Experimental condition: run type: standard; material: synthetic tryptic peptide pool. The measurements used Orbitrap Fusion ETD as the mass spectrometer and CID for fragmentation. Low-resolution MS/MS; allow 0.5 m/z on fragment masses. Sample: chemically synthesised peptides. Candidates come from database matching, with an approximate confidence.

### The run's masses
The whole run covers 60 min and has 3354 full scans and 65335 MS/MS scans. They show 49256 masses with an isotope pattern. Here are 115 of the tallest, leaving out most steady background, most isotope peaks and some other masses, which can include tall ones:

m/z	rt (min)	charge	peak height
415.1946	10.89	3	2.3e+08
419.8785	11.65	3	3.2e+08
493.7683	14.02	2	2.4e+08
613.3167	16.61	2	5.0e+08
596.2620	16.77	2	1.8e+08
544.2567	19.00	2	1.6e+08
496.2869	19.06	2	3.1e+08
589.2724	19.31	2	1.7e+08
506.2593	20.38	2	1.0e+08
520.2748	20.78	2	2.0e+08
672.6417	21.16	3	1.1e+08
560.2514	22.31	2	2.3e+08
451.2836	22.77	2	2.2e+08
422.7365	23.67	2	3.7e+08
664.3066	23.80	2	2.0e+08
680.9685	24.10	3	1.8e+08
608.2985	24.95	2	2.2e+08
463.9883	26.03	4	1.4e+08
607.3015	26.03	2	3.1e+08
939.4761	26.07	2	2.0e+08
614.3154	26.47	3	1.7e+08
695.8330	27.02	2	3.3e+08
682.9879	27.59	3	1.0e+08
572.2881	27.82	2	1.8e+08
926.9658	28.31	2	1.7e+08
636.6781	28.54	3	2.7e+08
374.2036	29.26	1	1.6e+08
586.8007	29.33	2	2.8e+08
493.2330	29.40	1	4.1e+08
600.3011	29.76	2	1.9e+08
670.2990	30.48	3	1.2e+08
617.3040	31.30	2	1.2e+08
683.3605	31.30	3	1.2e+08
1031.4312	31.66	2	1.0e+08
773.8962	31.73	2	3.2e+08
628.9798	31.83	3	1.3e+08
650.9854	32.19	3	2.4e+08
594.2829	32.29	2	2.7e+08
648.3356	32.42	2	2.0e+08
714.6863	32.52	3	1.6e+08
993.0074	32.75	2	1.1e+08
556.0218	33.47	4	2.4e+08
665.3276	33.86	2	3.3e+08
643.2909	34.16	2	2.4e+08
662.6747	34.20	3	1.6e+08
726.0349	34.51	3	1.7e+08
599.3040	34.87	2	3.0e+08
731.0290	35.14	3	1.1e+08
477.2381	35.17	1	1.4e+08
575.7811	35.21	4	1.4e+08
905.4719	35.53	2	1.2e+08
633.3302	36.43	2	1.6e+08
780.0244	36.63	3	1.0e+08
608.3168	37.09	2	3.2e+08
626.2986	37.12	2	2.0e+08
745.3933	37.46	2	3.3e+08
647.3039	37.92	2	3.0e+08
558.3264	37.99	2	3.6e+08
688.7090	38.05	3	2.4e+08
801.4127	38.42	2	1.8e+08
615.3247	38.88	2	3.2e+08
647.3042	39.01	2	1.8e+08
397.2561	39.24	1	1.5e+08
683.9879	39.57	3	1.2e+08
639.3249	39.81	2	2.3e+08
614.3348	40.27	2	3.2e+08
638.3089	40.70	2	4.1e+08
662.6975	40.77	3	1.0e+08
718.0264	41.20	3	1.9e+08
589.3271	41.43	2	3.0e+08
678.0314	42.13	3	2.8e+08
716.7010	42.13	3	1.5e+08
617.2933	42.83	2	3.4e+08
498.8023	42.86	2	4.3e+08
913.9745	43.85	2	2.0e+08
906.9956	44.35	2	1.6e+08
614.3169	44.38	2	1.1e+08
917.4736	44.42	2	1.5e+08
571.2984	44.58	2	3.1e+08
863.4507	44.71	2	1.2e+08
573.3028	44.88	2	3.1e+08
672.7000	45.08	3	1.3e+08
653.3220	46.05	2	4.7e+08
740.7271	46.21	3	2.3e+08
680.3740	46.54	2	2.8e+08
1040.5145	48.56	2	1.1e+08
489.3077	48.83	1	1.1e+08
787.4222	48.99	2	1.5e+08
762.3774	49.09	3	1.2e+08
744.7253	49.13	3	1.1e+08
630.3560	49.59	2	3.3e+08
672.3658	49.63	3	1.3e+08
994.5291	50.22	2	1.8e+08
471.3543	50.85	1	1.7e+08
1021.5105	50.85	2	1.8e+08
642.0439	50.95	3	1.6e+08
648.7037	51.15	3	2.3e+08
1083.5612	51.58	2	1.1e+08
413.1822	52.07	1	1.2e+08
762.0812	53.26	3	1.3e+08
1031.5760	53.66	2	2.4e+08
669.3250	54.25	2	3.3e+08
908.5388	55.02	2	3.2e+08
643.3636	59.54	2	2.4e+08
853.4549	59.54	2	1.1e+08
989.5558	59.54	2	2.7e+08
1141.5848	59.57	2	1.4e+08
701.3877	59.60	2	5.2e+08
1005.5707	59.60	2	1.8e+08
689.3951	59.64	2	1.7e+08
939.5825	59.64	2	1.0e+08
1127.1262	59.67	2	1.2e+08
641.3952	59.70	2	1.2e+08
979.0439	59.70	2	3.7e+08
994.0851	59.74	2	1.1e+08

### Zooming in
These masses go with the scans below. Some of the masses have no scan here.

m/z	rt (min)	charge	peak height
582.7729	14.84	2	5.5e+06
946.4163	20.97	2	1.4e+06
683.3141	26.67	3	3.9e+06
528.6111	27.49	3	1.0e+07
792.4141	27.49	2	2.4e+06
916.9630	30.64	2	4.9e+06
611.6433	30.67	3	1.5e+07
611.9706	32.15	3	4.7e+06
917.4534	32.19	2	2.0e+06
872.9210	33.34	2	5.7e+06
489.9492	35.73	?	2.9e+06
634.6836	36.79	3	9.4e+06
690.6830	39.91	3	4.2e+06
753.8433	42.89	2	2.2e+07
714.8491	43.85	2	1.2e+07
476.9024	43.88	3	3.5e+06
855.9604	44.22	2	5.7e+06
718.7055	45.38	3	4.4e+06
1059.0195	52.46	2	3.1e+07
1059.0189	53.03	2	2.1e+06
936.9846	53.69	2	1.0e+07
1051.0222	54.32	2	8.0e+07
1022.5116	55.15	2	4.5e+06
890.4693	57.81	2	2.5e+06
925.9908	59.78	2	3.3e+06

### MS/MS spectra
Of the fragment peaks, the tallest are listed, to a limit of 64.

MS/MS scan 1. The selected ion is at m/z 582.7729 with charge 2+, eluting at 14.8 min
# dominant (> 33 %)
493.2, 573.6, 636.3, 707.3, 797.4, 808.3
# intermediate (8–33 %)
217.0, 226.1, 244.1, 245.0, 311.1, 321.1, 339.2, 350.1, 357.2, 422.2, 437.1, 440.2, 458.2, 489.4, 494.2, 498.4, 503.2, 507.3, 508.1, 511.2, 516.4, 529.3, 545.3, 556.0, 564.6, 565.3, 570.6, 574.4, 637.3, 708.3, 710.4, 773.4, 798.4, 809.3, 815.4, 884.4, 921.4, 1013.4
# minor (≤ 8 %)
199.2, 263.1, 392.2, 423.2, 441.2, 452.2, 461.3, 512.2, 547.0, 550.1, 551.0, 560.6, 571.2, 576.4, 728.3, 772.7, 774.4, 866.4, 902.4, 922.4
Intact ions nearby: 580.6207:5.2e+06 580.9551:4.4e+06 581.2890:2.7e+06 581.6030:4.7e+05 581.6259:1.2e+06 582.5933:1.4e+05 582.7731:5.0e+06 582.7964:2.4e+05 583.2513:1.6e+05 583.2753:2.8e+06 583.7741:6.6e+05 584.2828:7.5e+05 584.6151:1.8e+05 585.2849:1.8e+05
Assigned peaks: 808.3 (y8) | 636.3 (y6) | 707.3 (y7) | 573.6 (p-H2O++) | 797.4 (b8-H2O) | 516.4 (b10++) | 440.2 (b4-H2O) | 511.2 (b5-H2O) | 809.3 (y8 isotope) | 921.4 (y9) | 710.4 (b7-H2O) | 508.1 (y5) | 339.2 (b3-H2O) | 350.1 (y3) | 244.1 (b2) | 1013.4 (b10-H2O) | 357.2 (b3) | 815.4 (b8) | 529.3 (b5) | 884.4 (b9-H2O) | 708.3 (y7 isotope) | 637.3 (y6 isotope) | 437.1 (y4) | 226.1 (b2-H2O) | 458.2 (b4) | 728.3 (b7) | 263.1 (y2) | 461.3 (y9++) | 922.4 (y9 isotope) | 902.4 (b9)
Peptide: ENITAKASSED
Certainty: secure, 99%

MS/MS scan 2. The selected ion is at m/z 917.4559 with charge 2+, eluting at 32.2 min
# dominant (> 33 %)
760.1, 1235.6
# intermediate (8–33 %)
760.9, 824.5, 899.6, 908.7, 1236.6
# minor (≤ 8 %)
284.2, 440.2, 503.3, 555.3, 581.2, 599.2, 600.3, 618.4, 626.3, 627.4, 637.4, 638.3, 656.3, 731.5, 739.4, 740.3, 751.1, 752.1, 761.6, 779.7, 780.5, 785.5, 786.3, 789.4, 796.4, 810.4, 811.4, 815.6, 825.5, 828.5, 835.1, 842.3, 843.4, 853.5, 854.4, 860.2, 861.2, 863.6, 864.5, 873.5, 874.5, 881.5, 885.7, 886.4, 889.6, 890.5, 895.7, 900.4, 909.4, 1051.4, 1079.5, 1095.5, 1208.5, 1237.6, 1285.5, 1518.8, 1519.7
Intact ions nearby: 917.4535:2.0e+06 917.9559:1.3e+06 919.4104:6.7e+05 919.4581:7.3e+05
Assigned peaks: 760.1 (y16++) | 1235.6 (y13) | 1236.6 (y13 isotope) | 824.5 (y17++) | 908.7 (p-H2O++) | 599.2 (b6) | 618.4 (y13++) | 810.4 (y8) | 440.2 (y4) | 739.4 (y7) | 600.3 (b6 isotope) | 581.2 (b6-H2O) | 626.3 (y6) | 1518.8 (y16) | 1051.4 (y11) | 1519.7 (y16 isotope) | 555.3 (y5) | 1095.5 (b12)
Peptide: DAEPGEPSGALALAN[Deamidated]GHVK
Certainty: probable, 95%

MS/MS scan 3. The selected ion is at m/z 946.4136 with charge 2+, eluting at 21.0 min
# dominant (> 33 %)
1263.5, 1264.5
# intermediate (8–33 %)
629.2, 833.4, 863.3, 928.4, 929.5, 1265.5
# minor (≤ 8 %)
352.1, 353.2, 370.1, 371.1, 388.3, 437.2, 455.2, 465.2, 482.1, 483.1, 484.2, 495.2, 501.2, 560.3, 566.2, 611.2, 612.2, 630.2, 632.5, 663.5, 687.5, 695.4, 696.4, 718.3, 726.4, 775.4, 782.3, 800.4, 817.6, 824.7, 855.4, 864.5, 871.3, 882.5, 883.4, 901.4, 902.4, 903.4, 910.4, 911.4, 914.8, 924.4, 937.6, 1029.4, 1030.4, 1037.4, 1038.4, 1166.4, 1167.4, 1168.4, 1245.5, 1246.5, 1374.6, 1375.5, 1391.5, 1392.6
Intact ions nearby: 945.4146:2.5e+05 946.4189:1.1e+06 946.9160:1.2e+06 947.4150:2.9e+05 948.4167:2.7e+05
Assigned peaks: 1263.5 (y12) | 1264.5 (y12 isotope) | 629.2 (b5) | 863.3 (y8) | 611.2 (b5-H2O) | 483.1 (b4-H2O) | 370.1 (b3-H2O) | 864.5 (y8 isotope) | 630.2 (b5 isotope) | 1391.5 (y13) | 1166.4 (y11) | 1037.4 (y10) | 501.2 (b4) | 1029.4 (b9) | 1392.6 (y13 isotope) | 566.2 (y5) | 1167.4 (y11 isotope) | 696.4 (y13++) | 465.2 (y4) | 484.2 (b4-H2O isotope) | 1245.5 (y12-H2O) | 1038.4 (y10 isotope) | 924.4 (b8-H2O) | 1030.4 (b9 isotope) | 1374.6 (y13-NH3)
Peptide: EEELQPESSPAETSAC[Carbamidomethyl]K
Certainty: secure, 99%

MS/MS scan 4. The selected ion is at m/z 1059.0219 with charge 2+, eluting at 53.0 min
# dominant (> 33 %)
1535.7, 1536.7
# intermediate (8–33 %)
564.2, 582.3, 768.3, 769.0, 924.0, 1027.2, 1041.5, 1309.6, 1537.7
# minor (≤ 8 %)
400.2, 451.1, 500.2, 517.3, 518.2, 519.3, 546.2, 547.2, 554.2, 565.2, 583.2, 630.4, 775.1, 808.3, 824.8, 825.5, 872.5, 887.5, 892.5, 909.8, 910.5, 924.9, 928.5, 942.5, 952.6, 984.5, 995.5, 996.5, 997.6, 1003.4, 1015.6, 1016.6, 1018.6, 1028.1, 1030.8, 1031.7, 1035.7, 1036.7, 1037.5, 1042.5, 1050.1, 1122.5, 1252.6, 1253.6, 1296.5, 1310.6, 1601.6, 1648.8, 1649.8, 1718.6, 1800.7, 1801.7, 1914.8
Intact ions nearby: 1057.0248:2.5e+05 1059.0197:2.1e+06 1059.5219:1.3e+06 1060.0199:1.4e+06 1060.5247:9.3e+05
Assigned peaks: 1535.7 (y14) | 1536.7 (y14 isotope) | 582.3 (b5) | 1309.6 (y12) | 768.3 (y14++) | 564.2 (b5-H2O) | 1310.6 (y12 isotope) | 1649.8 (y15 isotope) | 1648.8 (y15) | 518.2 (y9++) | 1050.1 (p-H2O++) | 554.2 (a5) | 517.3 (y5) | 1252.6 (y11) | 1253.6 (y11 isotope) | 583.2 (b5 isotope) | 1035.7 (y9) | 451.1 (b4-H2O) | 808.3 (b7) | 1800.7 (b16) | 1801.7 (b16 isotope) | 500.2 (y5-NH3) | 630.4 (y6) | 1018.6 (y9-NH3) | 872.5 (y8)
Peptide: M[Oxidation]SSFLPEGGC[Carbamidomethyl]YELLTVIGK
Certainty: secure, 99%

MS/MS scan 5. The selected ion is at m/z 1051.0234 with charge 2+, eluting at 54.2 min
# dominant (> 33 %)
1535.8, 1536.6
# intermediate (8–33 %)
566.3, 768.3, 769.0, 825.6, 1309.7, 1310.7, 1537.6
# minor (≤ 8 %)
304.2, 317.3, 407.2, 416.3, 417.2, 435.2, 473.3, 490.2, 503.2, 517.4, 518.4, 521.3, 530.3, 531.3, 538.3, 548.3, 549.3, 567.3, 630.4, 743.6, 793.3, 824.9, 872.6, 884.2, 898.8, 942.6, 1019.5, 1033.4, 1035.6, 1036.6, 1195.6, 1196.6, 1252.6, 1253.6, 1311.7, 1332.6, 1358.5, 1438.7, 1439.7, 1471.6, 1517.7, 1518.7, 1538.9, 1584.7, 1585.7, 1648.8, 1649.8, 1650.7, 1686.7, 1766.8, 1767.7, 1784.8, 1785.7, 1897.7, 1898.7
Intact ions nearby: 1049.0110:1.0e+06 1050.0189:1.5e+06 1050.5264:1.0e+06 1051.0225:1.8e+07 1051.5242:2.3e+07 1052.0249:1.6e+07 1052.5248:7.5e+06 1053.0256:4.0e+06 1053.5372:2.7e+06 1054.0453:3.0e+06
Against scan 4, the neutral mass is about 16.00 Da lighter. The peaks in common include scan 4's y5, y6, y8, y11, y12, y14, y14++ and y15. Moved by the same mass: that scan's b5 to 566.3.
Assigned peaks: 1536.6 (y14 isotope) | 1535.8 (y14) | 768.3 (y14++) | 1309.7 (y12) | 566.3 (b5) | 1310.7 (y12 isotope) | 548.3 (b5-H2O) | 435.2 (b4-H2O) | 1252.6 (y11) | 824.9 (y15++) | 538.3 (a5) | 1253.6 (y11 isotope) | 517.4 (y5) | 567.3 (b5 isotope) | 1648.8 (y15) | 1438.7 (y13) | 1439.7 (y13 isotope) | 1584.7 (b14) | 743.6 (y7) | 1195.6 (y10) | 416.3 (y4) | 630.4 (y6) | 317.3 (y3) | 872.6 (y8) | 1196.6 (y10 isotope) | 518.4 (y5 isotope) | 1358.5 (b12)
Peptide: MSSFLPEGGC[Carbamidomethyl]YELLTVIGK
Certainty: secure, 99%

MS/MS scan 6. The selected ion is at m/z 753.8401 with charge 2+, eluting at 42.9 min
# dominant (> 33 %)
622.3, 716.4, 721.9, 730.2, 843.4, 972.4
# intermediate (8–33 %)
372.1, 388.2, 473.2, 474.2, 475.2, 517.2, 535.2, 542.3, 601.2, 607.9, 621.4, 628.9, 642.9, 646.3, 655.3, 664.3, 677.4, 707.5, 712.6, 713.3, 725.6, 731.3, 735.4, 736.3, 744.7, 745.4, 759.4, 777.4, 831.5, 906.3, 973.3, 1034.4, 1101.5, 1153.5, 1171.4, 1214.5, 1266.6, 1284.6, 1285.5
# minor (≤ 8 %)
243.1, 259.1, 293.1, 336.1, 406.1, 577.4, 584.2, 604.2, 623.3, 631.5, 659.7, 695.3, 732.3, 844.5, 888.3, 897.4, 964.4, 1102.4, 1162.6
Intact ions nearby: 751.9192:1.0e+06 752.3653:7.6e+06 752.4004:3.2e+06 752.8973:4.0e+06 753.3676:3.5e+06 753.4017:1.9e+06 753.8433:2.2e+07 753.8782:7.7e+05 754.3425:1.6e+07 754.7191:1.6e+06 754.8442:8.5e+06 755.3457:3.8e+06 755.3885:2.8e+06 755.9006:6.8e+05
Assigned peaks: 716.4 (b11++) | 730.2 (y6) | 972.4 (y8) | 843.4 (y7) | 646.3 (b5-H2O) | 1284.6 (b10) | 1101.5 (y9) | 744.7 (p-H2O++) | 777.4 (b6) | 473.2 (y4) | 601.2 (y5) | 607.9 (y10++) | 731.3 (y6 isotope) | 1266.6 (b10-H2O) | 388.2 (b3-H2O) | 664.3 (b5) | 517.2 (b4-H2O) | 906.3 (b7) | 1171.4 (b9) | 1034.4 (b8) | 1214.5 (y10) | 642.9 (b10++) | 759.4 (b6-H2O) | 535.2 (b4) | 713.3 (y6-NH3) | 1153.5 (b9-H2O) | 973.3 (y8 isotope) | 1285.5 (b10 isotope) | 474.2 (y4 isotope) | 1102.4 (y9 isotope) | 336.1 (y3) | 844.5 (y7 isotope) | 406.1 (b3) | 584.2 (y5-NH3) | 293.1 (b2) | 888.3 (b7-H2O)
Peptide: EYLEEIEQHLM[Oxidation]G
Certainty: secure, 99%

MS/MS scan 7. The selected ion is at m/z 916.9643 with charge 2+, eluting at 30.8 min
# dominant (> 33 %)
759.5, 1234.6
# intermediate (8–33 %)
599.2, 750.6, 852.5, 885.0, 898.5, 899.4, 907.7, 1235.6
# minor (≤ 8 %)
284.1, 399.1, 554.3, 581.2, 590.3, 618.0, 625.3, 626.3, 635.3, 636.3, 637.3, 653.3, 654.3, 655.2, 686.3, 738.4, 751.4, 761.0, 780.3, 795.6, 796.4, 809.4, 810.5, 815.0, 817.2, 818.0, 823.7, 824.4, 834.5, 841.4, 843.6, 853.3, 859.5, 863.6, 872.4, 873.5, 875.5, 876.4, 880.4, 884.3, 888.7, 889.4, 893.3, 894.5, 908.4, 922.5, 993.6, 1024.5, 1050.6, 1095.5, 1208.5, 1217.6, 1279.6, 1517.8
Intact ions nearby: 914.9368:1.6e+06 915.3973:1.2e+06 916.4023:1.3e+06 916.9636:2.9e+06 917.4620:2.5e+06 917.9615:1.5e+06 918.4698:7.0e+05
Against scan 2, this peptide measures about 0.98 Da lighter. The peaks in common include that scan's b6, b12 and y13++.
Assigned peaks: 759.5 (y16++) | 1234.6 (y13) | 1235.6 (y13 isotope) | 750.6 (y16-H2O++) | 599.2 (b6) | 907.7 (p-H2O++) | 859.5 (y18++) | 815.0 (y17-H2O++) | 809.4 (y8) | 618.0 (y13++) | 625.3 (y6) | 738.4 (y7) | 1517.8 (y16) | 1050.6 (y11) | 554.3 (y5) | 1208.5 (b13) | 893.3 (b10-H2O) | 1095.5 (b12) | 581.2 (b6-H2O) | 810.5 (y8 isotope) | 626.3 (y6 isotope) | 1279.6 (b14)
Peptide: DAEPGEPSGALALANGHVK
Certainty: secure, 99%

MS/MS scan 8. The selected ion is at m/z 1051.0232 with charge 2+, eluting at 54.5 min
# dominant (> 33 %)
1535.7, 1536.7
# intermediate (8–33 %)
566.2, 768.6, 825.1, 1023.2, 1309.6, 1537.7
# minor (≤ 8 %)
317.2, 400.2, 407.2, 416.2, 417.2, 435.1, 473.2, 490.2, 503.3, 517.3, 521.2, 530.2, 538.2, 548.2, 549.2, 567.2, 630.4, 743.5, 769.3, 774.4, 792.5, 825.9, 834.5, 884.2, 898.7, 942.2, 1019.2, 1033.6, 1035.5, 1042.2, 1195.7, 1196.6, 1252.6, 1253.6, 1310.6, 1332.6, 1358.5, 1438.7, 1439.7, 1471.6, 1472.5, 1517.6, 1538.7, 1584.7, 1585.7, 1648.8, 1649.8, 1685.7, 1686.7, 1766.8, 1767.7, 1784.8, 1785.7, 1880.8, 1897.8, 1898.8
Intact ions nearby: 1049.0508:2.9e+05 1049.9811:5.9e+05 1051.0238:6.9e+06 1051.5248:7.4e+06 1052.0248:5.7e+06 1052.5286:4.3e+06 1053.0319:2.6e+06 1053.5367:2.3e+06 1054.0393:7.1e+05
The same precursor as scan 5 and at about the same time. Recurring here: scan 5's y6, y7, y11, y12, y14, y14++, y15 and y15++.
Assigned peaks: 1535.7 (y14) | 1536.7 (y14 isotope) | 768.6 (y14++) | 825.1 (y15++) | 566.2 (b5) | 1309.6 (y12) | 1310.6 (y12 isotope) | 548.2 (b5-H2O) | 435.1 (b4-H2O) | 1252.6 (y11) | 538.2 (a5) | 1253.6 (y11 isotope) | 517.3 (y5) | 1649.8 (y15 isotope) | 1042.2 (p-H2O++) | 1648.8 (y15) | 1584.7 (b14) | 1785.7 (b16 isotope) | 942.2 (y17++) | 567.2 (b5 isotope) | 317.2 (y3) | 1784.8 (b16) | 416.2 (y4) | 1585.7 (b14 isotope) | 1767.7 (b16-NH3) | 630.4 (y6) | 1471.6 (b13) | 549.2 (b5-H2O isotope) | 743.5 (y7) | 1685.7 (b15) | 1766.8 (b16-H2O) | 1686.7 (b15 isotope) | 1472.5 (b13 isotope)
Peptide: MSSFLPEGGC[Carbamidomethyl]YELLTVIGK
Certainty: secure, 99%

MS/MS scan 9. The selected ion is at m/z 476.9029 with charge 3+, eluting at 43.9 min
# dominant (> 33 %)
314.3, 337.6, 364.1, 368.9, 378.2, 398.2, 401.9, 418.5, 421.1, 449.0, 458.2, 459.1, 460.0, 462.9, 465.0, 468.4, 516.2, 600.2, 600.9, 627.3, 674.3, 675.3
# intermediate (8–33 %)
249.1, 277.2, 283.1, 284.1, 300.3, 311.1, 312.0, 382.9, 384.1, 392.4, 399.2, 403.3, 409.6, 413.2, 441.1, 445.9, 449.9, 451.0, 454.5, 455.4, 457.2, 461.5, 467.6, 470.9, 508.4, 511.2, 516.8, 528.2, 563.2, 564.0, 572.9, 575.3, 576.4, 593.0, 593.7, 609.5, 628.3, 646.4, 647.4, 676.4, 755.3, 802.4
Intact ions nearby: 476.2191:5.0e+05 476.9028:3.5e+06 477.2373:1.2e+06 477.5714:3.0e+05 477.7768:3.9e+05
Assigned peaks: 378.2 (b7++) | 674.3 (y5) | 401.9 (y6++) | 458.2 (y11+++) | 398.2 (y3) | 516.2 (b9++) | 675.3 (y5 isotope) | 627.3 (b6) | 314.3 (b6++ or a3) | 511.2 (y4) | 470.9 (p-H2O+++) | 572.9 (b10++) | 802.4 (y6) | 528.2 (b5) | 628.3 (b6 isotope) | 755.3 (b7) | 399.2 (y3 isotope) | 457.2 (b4)
Peptide: GHFDAVQYLLEH
Certainty: secure, 99%

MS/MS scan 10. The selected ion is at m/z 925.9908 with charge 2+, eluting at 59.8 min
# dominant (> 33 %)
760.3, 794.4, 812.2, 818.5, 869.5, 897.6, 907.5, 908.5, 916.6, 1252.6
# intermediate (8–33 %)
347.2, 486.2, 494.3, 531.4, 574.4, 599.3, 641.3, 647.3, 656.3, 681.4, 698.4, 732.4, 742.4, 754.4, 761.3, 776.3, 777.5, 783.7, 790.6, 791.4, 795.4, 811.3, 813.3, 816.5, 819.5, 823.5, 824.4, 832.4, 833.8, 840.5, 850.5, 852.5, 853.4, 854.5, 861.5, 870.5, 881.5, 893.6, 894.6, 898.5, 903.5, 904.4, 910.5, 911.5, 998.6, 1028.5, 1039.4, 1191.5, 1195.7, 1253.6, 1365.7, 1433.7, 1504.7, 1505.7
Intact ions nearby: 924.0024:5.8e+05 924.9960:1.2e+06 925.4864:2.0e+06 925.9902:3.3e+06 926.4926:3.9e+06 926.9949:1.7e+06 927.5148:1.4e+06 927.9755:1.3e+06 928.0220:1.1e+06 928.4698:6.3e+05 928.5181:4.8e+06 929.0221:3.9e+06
Assigned peaks: 1252.6 (y11) | 916.6 (p-H2O++) | 812.2 (y14++) | 1504.7 (b13) | 486.2 (b4) | 823.5 (y7) | 1253.6 (y11 isotope) | 1195.7 (y10) | 1028.5 (b9) | 1365.7 (y12) | 656.3 (b6) | 347.2 (y3) | 824.4 (y7 isotope) | 1505.7 (b13 isotope) | 1191.5 (b10) | 816.5 (b7) | 531.4 (y5) | 599.3 (b5) | 1433.7 (b12)
Peptide: DIWALGC[Carbamidomethyl]VLYELASLK
Certainty: secure, 99%

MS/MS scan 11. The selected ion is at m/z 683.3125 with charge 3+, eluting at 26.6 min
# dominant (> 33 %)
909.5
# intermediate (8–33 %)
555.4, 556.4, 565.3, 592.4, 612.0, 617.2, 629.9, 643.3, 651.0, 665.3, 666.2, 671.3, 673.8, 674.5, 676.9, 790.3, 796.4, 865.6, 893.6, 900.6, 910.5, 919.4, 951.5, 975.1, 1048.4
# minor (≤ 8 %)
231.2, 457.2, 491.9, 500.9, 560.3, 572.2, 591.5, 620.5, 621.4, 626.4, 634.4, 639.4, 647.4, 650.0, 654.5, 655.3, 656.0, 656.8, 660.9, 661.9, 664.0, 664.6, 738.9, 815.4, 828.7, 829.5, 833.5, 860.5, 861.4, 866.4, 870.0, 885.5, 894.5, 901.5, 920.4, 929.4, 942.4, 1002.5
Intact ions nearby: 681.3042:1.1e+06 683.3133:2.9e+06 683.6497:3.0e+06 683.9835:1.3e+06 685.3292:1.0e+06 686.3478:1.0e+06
Assigned peaks: 665.3 (y11-H2O++ or y11-NH3++) | 919.4 (y7) | 673.8 (y11++) | 592.4 (y15+++) | 1048.4 (y8) | 796.4 (b15++) | 790.3 (y6) | 643.3 (y5) | 565.3 (b11++) | 629.9 (b12++) | 617.2 (y10++) | 457.2 (y3) | 572.2 (y4) | 815.4 (b8) | 560.3 (y9++) | 738.9 (b14++) | 870.0 (b16++) | 500.9 (b10++) | 920.4 (y7 isotope) | 929.4 (b9)
Peptide: ESGQKATLNAEEM[Oxidation]ADFYK
Certainty: secure, 99%

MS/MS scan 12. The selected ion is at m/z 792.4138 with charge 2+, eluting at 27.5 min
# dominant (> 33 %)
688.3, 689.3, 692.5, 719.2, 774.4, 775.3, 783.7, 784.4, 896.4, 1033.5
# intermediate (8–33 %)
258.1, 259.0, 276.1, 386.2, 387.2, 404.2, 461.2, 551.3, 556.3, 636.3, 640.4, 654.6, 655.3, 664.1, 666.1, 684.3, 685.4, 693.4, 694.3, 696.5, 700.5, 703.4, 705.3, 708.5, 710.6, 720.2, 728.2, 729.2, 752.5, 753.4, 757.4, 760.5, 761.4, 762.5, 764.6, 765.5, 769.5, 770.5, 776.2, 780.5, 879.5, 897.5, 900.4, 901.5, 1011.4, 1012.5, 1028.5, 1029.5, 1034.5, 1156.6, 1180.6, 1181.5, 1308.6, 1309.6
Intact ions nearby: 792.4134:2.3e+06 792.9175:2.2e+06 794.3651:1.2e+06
Assigned peaks: 688.3 (y5) | 783.7 (p-H2O++) | 719.2 (b12++) | 896.4 (b8) | 784.4 (p-NH3++) | 1033.5 (b9) | 692.5 (y11++) | 689.3 (y5 isotope) | 1180.6 (b10) | 897.5 (b8 isotope) | 1034.5 (b9 isotope) | 684.3 (b6) | 1308.6 (b11) | 1181.5 (b10 isotope) | 551.3 (y4) | 900.4 (y7) | 1309.6 (b11 isotope) | 1011.4 (y8-NH3) | 1028.5 (y8) | 276.1 (y2) | 780.5 (b7-NH3) | 879.5 (b8-NH3) | 258.1 (y2-H2O) | 556.3 (b5) | 685.4 (b6 isotope) | 404.2 (y3) | 901.5 (y7 isotope) | 1029.5 (y8 isotope) | 1156.6 (y9) | 1012.5 (y8-NH3 isotope)
Peptide: AELNKQIVHFQQE
Certainty: secure, 99%

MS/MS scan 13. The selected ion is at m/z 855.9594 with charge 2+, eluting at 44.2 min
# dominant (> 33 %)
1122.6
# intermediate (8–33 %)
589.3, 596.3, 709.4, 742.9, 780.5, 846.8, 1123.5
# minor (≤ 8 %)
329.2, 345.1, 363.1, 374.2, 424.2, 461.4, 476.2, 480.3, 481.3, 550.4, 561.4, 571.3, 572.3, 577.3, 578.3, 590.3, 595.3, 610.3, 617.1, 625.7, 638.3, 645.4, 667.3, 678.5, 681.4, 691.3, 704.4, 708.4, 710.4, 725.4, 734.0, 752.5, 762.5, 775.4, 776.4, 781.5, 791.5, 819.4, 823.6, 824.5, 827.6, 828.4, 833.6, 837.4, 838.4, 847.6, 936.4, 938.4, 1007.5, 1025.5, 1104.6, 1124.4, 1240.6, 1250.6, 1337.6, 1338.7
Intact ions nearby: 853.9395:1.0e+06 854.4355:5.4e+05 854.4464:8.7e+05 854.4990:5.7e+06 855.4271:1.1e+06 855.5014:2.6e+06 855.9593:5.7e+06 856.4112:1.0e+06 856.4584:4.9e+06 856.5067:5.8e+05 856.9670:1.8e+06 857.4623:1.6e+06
Assigned peaks: 1122.6 (y10) | 1123.5 (y10 isotope) | 589.3 (y5 or b5) | 742.9 (y13++) | 846.8 (p-H2O++) | 1337.6 (y12) | 775.4 (y7) | 1250.6 (y11) | 704.4 (y6) | 374.2 (b3) | 1025.5 (y9) | 938.4 (y8) | 1338.7 (y12 isotope) | 936.4 (b8) | 776.4 (y7 isotope)
Peptide: LIFSQPSYADTLISR
Certainty: secure, 99%

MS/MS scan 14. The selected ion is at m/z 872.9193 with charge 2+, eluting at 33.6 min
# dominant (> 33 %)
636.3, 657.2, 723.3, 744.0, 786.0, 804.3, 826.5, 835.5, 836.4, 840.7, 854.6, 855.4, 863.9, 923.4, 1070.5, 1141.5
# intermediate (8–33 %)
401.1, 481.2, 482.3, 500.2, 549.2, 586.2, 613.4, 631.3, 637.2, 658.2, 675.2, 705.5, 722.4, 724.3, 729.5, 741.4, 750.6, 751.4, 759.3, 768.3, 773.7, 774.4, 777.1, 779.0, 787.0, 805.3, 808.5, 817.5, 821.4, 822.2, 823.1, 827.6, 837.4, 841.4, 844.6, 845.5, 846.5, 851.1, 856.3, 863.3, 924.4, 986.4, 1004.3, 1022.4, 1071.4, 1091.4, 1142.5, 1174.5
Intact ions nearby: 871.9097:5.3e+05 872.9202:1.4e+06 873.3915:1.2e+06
Assigned peaks: 923.4 (y8) | 657.2 (b6-H2O) | 1070.5 (y9) | 863.9 (p-H2O++) | 744.0 (y13++) | 1141.5 (y10) | 804.3 (b7-H2O) | 636.3 (y6) | 822.2 (b7) | 924.4 (y8 isotope) | 1142.5 (y10 isotope) | 808.5 (y14++) | 1071.4 (y9 isotope) | 586.2 (b5-H2O) | 549.2 (y5) | 675.2 (b6) | 1091.4 (b9-H2O) | 637.2 (y6 isotope) | 823.1 (b7 isotope)
Peptide: EEC[Carbamidomethyl]GKAFTWSSTLTK
Certainty: secure, 98%

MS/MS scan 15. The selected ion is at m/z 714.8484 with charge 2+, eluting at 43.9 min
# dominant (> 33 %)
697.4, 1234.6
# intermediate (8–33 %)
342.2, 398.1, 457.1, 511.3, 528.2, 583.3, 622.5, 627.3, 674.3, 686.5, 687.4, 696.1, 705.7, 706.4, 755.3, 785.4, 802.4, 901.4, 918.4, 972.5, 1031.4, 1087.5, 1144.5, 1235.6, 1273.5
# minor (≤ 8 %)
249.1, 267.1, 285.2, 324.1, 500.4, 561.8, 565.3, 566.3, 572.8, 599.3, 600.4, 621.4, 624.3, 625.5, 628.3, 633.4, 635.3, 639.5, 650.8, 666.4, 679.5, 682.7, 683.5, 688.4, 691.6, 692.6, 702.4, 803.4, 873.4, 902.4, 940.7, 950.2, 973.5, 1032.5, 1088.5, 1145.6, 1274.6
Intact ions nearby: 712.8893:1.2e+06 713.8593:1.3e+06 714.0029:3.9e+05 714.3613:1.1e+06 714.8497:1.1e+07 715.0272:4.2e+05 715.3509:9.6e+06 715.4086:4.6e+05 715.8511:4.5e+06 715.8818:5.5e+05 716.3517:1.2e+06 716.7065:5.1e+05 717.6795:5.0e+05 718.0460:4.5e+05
The same neutral mass as scan 9, in a different charge state and at about the same time. The peaks in common include scan 9's b4, b5, b6, b7, y3, y4, y5 and y6.
Assigned peaks: 1234.6 (y10) | 1087.5 (y9) | 705.7 (p-H2O++) | 1273.5 (b11) | 1031.4 (b9) | 627.3 (b6) | 901.4 (y7) | 674.3 (y5) | 802.4 (y6) | 686.5 (y11++) | 1144.5 (b10) | 755.3 (b7) | 972.5 (y8) | 918.4 (b8) | 398.1 (y3) | 1235.6 (y10 isotope) | 528.2 (b5) | 342.2 (b3) | 785.4 (y6-NH3) | 457.1 (b4) | 511.3 (y4) | 1088.5 (y9 isotope) | 628.3 (b6 isotope) | 285.2 (y2) | 1032.5 (b9 isotope) | 1274.6 (b11 isotope) | 324.1 (b3-H2O) | 1145.6 (b10 isotope) | 902.4 (y7 isotope) | 973.5 (y8 isotope) | 267.1 (y2-H2O) | 599.3 (a6) | 803.4 (y6 isotope)
Peptide: GHFDAVQYLLEH
Certainty: secure, 99%

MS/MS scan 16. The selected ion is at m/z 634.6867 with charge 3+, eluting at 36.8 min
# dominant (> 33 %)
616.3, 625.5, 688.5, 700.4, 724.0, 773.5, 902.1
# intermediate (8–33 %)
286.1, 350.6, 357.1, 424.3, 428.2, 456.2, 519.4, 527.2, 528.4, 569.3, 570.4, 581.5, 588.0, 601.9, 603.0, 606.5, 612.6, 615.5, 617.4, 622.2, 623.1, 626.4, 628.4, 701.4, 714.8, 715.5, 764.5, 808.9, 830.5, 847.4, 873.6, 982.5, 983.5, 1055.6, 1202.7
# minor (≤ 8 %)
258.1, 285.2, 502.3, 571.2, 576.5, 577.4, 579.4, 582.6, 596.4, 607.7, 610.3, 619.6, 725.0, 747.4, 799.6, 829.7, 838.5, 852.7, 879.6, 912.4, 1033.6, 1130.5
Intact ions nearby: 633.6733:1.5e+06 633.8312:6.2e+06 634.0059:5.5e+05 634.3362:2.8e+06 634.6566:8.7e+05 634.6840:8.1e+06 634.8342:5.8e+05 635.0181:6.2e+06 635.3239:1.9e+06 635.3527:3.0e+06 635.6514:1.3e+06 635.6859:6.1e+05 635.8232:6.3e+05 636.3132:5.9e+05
Assigned peaks: 724.0 (y13++) | 773.5 (y14++) | 700.4 (y6) | 902.1 (y17++) | 688.5 (y12++) | 808.9 (y15++) | 601.9 (b12++ or y17+++) | 873.6 (y16++) | 350.6 (y6++) | 456.2 (b5) | 357.1 (b4) | 1202.7 (b12) | 528.4 (b11++) | 847.4 (y7) | 424.3 (y7++) | 519.4 (b11-H2O++) | 701.4 (y6 isotope) | 581.5 (y10++) | 1055.6 (b11) | 527.2 (b6) | 628.4 (b7) | 764.5 (y14-H2O++) | 830.5 (y7-NH3) | 286.1 (b3) | 428.2 (a5) | 1033.6 (y9) | 610.3 (b7-H2O) | 502.3 (y4) | 258.1 (a3)
Peptide: VGEAVATLKGEFPTLQNK
Certainty: probable, 90%

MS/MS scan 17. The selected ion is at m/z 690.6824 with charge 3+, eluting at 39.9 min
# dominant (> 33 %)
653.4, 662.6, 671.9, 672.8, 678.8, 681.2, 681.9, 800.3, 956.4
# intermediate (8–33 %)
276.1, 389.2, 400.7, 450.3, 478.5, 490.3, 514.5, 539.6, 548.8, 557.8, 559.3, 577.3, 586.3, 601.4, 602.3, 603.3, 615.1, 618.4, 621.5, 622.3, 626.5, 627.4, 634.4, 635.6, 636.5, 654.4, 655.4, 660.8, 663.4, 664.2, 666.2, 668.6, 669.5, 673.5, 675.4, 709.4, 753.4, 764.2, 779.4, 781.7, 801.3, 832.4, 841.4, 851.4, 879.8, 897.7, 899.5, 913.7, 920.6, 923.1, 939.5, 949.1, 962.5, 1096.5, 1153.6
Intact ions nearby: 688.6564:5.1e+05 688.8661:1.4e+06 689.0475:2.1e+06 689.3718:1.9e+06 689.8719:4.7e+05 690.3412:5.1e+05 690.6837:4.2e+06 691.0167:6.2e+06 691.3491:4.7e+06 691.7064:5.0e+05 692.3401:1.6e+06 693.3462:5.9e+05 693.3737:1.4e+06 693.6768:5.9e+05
Assigned peaks: 800.3 (y6) | 653.4 (y5) | 956.4 (y8 or b9) | 577.3 (b12-H2O++) | 832.4 (b16-H2O++) | 389.2 (y3) | 490.3 (y4) | 654.4 (y5 isotope) | 841.4 (b16++ or a8) | 557.8 (y10++ or b11++) | 709.4 (b14++) | 601.4 (y11++) | 801.3 (y6 isotope) | 548.8 (b11-H2O++ or y10-H2O++) | 851.4 (b8-H2O) | 920.6 (y17++) | 400.7 (y6++) | 514.5 (y9++) | 276.1 (y2) | 450.3 (y7++) | 586.3 (b12++) | 1096.5 (b11-H2O or y10-H2O) | 899.5 (y7)
Peptide: ETAFVHAISSAGVM[Oxidation]YTLTR
Certainty: secure, 99%

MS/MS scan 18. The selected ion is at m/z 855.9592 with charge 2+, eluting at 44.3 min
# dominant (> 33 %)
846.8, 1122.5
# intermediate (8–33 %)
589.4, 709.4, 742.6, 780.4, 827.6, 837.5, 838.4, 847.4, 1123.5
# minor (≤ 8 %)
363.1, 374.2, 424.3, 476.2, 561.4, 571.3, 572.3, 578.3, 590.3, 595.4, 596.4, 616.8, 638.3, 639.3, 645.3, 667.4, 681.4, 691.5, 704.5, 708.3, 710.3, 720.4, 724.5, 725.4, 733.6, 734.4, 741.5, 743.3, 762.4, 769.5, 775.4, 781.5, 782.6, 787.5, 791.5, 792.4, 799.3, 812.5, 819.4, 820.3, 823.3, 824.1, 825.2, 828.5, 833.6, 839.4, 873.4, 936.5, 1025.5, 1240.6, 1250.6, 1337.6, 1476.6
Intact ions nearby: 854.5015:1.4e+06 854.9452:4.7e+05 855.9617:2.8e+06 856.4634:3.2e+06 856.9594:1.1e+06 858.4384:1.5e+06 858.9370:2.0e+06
Same precursor as scan 13 and at about the same time. Recurring here: that scan's b8, y6, y7, y9, y10, y11, y12 and y13++.
Assigned peaks: 1122.5 (y10) | 846.8 (p-H2O++) | 1123.5 (y10 isotope) | 589.4 (y5 or b5) | 742.6 (y13++) | 775.4 (y7) | 1337.6 (y12) | 1250.6 (y11) | 704.5 (y6) | 1025.5 (y9) | 936.5 (b8) | 374.2 (b3)
Peptide: LIFSQPSYADTLISR
Certainty: secure, 99%

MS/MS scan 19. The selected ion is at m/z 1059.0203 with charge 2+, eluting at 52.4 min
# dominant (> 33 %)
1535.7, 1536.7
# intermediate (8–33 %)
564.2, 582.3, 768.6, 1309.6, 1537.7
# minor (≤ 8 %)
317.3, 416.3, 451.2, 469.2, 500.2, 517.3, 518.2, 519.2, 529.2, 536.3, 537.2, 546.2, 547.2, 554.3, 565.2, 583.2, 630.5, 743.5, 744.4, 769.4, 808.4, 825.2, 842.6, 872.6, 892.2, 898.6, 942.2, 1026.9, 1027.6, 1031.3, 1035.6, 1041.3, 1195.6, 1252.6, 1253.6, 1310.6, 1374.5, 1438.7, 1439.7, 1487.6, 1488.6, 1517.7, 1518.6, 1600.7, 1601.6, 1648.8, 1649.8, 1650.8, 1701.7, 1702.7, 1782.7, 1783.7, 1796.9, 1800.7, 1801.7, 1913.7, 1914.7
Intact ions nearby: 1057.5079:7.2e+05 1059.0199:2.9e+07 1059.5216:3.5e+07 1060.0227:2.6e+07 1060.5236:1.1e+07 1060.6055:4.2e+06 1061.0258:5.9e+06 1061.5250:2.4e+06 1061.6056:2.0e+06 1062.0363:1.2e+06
Same precursor as scan 4. Recurring here: scan 4's y8, y9, y9++, y11, y12, y14, y14++ and y15.
Assigned peaks: 1536.7 (y14 isotope) | 1535.7 (y14) | 768.6 (y14++) | 582.3 (b5) | 564.2 (b5-H2O) | 1309.6 (y12) | 1310.6 (y12 isotope) | 1649.8 (y15 isotope) | 825.2 (y15++) | 1648.8 (y15) | 518.2 (y9++) | 517.3 (y5) | 554.3 (a5) | 451.2 (b4-H2O) | 583.2 (b5 isotope) | 1252.6 (y11) | 1253.6 (y11 isotope) | 1914.7 (b17 isotope) | 1600.7 (b14) | 1601.6 (b14 isotope) | 1035.6 (y9) | 500.2 (y5-NH3) | 469.2 (b4) | 1913.7 (b17) | 1800.7 (b16) | 1438.7 (y13) | 416.3 (y4) | 743.5 (y7) | 630.5 (y6) | 1487.6 (b13) | 1439.7 (y13 isotope) | 1701.7 (b15) | 1702.7 (b15 isotope) | 1374.5 (b12) | 1488.6 (b13 isotope) | 872.6 (y8)
Peptide: M[Oxidation]SSFLPEGGC[Carbamidomethyl]YELLTVIGK
Certainty: secure, 99%

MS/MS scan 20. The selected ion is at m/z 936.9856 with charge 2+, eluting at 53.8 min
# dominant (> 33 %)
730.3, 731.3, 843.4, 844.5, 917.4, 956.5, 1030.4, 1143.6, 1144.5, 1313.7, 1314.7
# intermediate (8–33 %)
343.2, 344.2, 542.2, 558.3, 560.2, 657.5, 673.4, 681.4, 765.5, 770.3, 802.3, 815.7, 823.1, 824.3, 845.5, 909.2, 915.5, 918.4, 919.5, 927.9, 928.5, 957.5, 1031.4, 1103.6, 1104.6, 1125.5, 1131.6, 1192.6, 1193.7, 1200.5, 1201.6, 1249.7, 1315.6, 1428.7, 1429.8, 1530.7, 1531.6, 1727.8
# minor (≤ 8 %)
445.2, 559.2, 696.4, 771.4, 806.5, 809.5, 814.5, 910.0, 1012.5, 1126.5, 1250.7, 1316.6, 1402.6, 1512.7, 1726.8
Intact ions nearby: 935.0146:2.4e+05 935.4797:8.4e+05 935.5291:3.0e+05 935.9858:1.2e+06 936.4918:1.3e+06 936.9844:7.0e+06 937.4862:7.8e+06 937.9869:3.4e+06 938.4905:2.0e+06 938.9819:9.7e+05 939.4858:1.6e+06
Assigned peaks: 730.3 (y7) | 1313.7 (y12) | 1314.7 (y12 isotope) | 1143.6 (b10) | 843.4 (y8) | 956.5 (y9) | 917.4 (b8) | 1030.4 (b9) | 1144.5 (b10 isotope) | 731.3 (y7 isotope) | 1031.4 (b9 isotope) | 1103.6 (y10) | 918.4 (b8 isotope) | 957.5 (y9 isotope) | 1530.7 (b14) | 560.2 (b5) | 1315.6 (b12) | 1104.6 (y10 isotope) | 770.3 (b7) | 1531.6 (b14 isotope) | 343.2 (y3) | 673.4 (y6) | 927.9 (p-H2O++) | 823.1 (y15++) | 558.3 (y5) | 1429.8 (y13 isotope) | 657.5 (y12++) | 1428.7 (y13) | 542.2 (b5-H2O) | 1200.5 (b11) | 765.5 (y14++) | 1125.5 (b10-H2O) | 1201.6 (b11 isotope) | 344.2 (b3) | 1402.6 (b13) | 1726.8 (b16) | 771.4 (b7 isotope) | 1012.5 (b9-H2O) | 1316.6 (b12 isotope) | 445.2 (b4) | 559.2 (y5 isotope)
Peptide: DIDTDPLFLLGDSQPVK
Certainty: secure, 99%

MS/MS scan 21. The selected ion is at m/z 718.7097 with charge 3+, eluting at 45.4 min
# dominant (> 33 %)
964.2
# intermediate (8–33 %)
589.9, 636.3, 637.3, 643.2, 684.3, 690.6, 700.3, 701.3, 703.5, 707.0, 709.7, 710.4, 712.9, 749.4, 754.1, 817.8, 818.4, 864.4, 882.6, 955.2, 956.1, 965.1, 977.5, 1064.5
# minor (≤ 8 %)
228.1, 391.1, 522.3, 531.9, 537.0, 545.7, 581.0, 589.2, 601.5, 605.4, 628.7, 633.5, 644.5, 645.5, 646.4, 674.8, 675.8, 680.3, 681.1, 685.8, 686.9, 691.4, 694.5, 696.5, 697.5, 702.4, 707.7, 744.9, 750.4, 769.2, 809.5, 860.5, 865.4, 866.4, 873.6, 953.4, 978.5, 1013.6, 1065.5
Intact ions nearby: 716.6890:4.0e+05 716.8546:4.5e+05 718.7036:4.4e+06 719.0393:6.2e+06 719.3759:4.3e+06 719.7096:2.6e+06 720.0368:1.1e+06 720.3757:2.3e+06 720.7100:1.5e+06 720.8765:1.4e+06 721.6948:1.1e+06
Assigned peaks: 964.2 (y16++) | 643.2 (y16+++) | 864.4 (y7) | 703.5 (b12++) | 882.6 (y15++) | 1064.5 (y9) | 749.4 (y6) | 754.1 (y13++) | 636.3 (y5) | 977.5 (y8) | 818.4 (y14++) | 712.9 (p-H2O+++) | 865.4 (y7 isotope) | 1065.5 (y9 isotope) | 978.5 (y8 isotope) | 601.5 (y10++) | 589.2 (b10++) | 750.4 (y6 isotope) | 522.3 (y4) | 391.1 (b3) | 228.1 (b2) | 860.5 (b15++) | 953.4 (b8)
Peptide: NIYEKAFSHSLDLNSIFR
Certainty: probable, 90%

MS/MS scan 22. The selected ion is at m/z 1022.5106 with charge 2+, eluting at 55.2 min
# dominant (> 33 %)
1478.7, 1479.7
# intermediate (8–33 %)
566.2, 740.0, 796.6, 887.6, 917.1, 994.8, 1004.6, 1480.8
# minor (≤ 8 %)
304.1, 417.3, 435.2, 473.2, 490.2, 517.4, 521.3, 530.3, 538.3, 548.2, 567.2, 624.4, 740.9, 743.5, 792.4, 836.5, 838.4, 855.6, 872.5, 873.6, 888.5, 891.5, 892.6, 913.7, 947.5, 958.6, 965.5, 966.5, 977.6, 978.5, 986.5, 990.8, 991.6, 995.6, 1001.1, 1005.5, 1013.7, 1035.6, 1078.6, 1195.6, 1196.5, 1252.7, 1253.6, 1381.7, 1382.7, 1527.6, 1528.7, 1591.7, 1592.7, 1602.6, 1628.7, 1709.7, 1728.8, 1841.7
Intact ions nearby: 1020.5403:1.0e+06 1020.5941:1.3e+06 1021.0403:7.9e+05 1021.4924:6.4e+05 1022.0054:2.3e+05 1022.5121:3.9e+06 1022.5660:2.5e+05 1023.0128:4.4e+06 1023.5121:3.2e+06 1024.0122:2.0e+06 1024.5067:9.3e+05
Compared with scan 8, this peptide measures about 57.03 Da lighter. The peaks in common include that scan's b5, y5 and y7. Moved by the same mass: scan 8's b14 to 1527.6, b15 to 1628.7, y11 to 1195.6, y12 to 1252.7, y14 to 1478.7.
Assigned peaks: 1478.7 (y14) | 1479.7 (y14 isotope) | 740.0 (y14++) | 566.2 (b5) | 796.6 (y15++) | 1252.7 (y12) | 548.2 (b5-H2O) | 435.2 (b4-H2O) | 1253.6 (y12 isotope) | 1591.7 (y15) | 538.3 (a5) | 1592.7 (y15 isotope) | 1527.6 (b14) | 855.6 (y8-NH3) | 567.2 (b5 isotope) | 517.4 (y5) | 1528.7 (b14 isotope) | 1195.6 (y11) | 872.5 (y8) | 1381.7 (y13) | 792.4 (b7) | 1382.7 (y13 isotope) | 1196.5 (y11 isotope) | 1709.7 (b16-H2O) | 743.5 (y7) | 1628.7 (b15) | 1035.6 (y9)
Peptide: MSSFLPEGGCYELLTVIGK
Certainty: secure, 99%

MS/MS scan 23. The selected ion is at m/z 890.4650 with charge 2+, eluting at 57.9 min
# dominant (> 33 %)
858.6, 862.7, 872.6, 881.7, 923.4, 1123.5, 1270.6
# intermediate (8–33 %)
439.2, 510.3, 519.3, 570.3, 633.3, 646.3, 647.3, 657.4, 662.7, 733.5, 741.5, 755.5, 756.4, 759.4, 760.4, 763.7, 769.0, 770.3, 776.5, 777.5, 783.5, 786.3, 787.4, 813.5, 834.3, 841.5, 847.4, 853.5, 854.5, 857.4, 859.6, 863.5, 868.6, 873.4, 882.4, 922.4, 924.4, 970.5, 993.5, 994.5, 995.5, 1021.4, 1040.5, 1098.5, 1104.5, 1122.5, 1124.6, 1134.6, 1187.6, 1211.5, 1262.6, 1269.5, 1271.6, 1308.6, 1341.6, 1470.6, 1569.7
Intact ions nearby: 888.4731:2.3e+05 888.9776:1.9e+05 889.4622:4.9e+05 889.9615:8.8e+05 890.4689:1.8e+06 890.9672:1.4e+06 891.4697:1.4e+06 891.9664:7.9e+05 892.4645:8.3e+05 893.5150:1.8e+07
Assigned peaks: none
Peptide: no confident match

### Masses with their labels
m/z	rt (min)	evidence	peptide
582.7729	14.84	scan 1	ENITAKASSED
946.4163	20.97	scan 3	EEELQPESSPAETSAC[Carbamidomethyl]K
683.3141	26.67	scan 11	ESGQKATLNAEEM[Oxidation]ADFYK
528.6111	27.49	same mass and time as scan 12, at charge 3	AELNKQIVHFQQE
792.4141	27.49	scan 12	AELNKQIVHFQQE
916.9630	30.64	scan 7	DAEPGEPSGALALANGHVK
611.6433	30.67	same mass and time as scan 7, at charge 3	DAEPGEPSGALALANGHVK
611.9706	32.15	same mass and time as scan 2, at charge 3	DAEPGEPSGALALAN[Deamidated]GHVK
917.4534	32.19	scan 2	DAEPGEPSGALALAN[Deamidated]GHVK
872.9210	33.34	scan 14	EEC[Carbamidomethyl]GKAFTWSSTLTK
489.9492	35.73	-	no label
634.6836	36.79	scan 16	VGEAVATLKGEFPTLQNK
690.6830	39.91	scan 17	ETAFVHAISSAGVM[Oxidation]YTLTR
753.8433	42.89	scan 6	EYLEEIEQHLM[Oxidation]G
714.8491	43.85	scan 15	GHFDAVQYLLEH
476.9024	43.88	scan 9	GHFDAVQYLLEH
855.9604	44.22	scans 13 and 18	LIFSQPSYADTLISR
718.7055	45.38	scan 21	NIYEKAFSHSLDLNSIFR
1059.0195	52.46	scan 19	M[Oxidation]SSFLPEGGC[Carbamidomethyl]YELLTVIGK
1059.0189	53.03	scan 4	M[Oxidation]SSFLPEGGC[Carbamidomethyl]YELLTVIGK
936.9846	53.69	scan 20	DIDTDPLFLLGDSQPVK
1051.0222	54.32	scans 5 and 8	MSSFLPEGGC[Carbamidomethyl]YELLTVIGK
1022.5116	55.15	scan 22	MSSFLPEGGCYELLTVIGK
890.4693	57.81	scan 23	no label
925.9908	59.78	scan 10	DIWALGC[Carbamidomethyl]VLYELASLK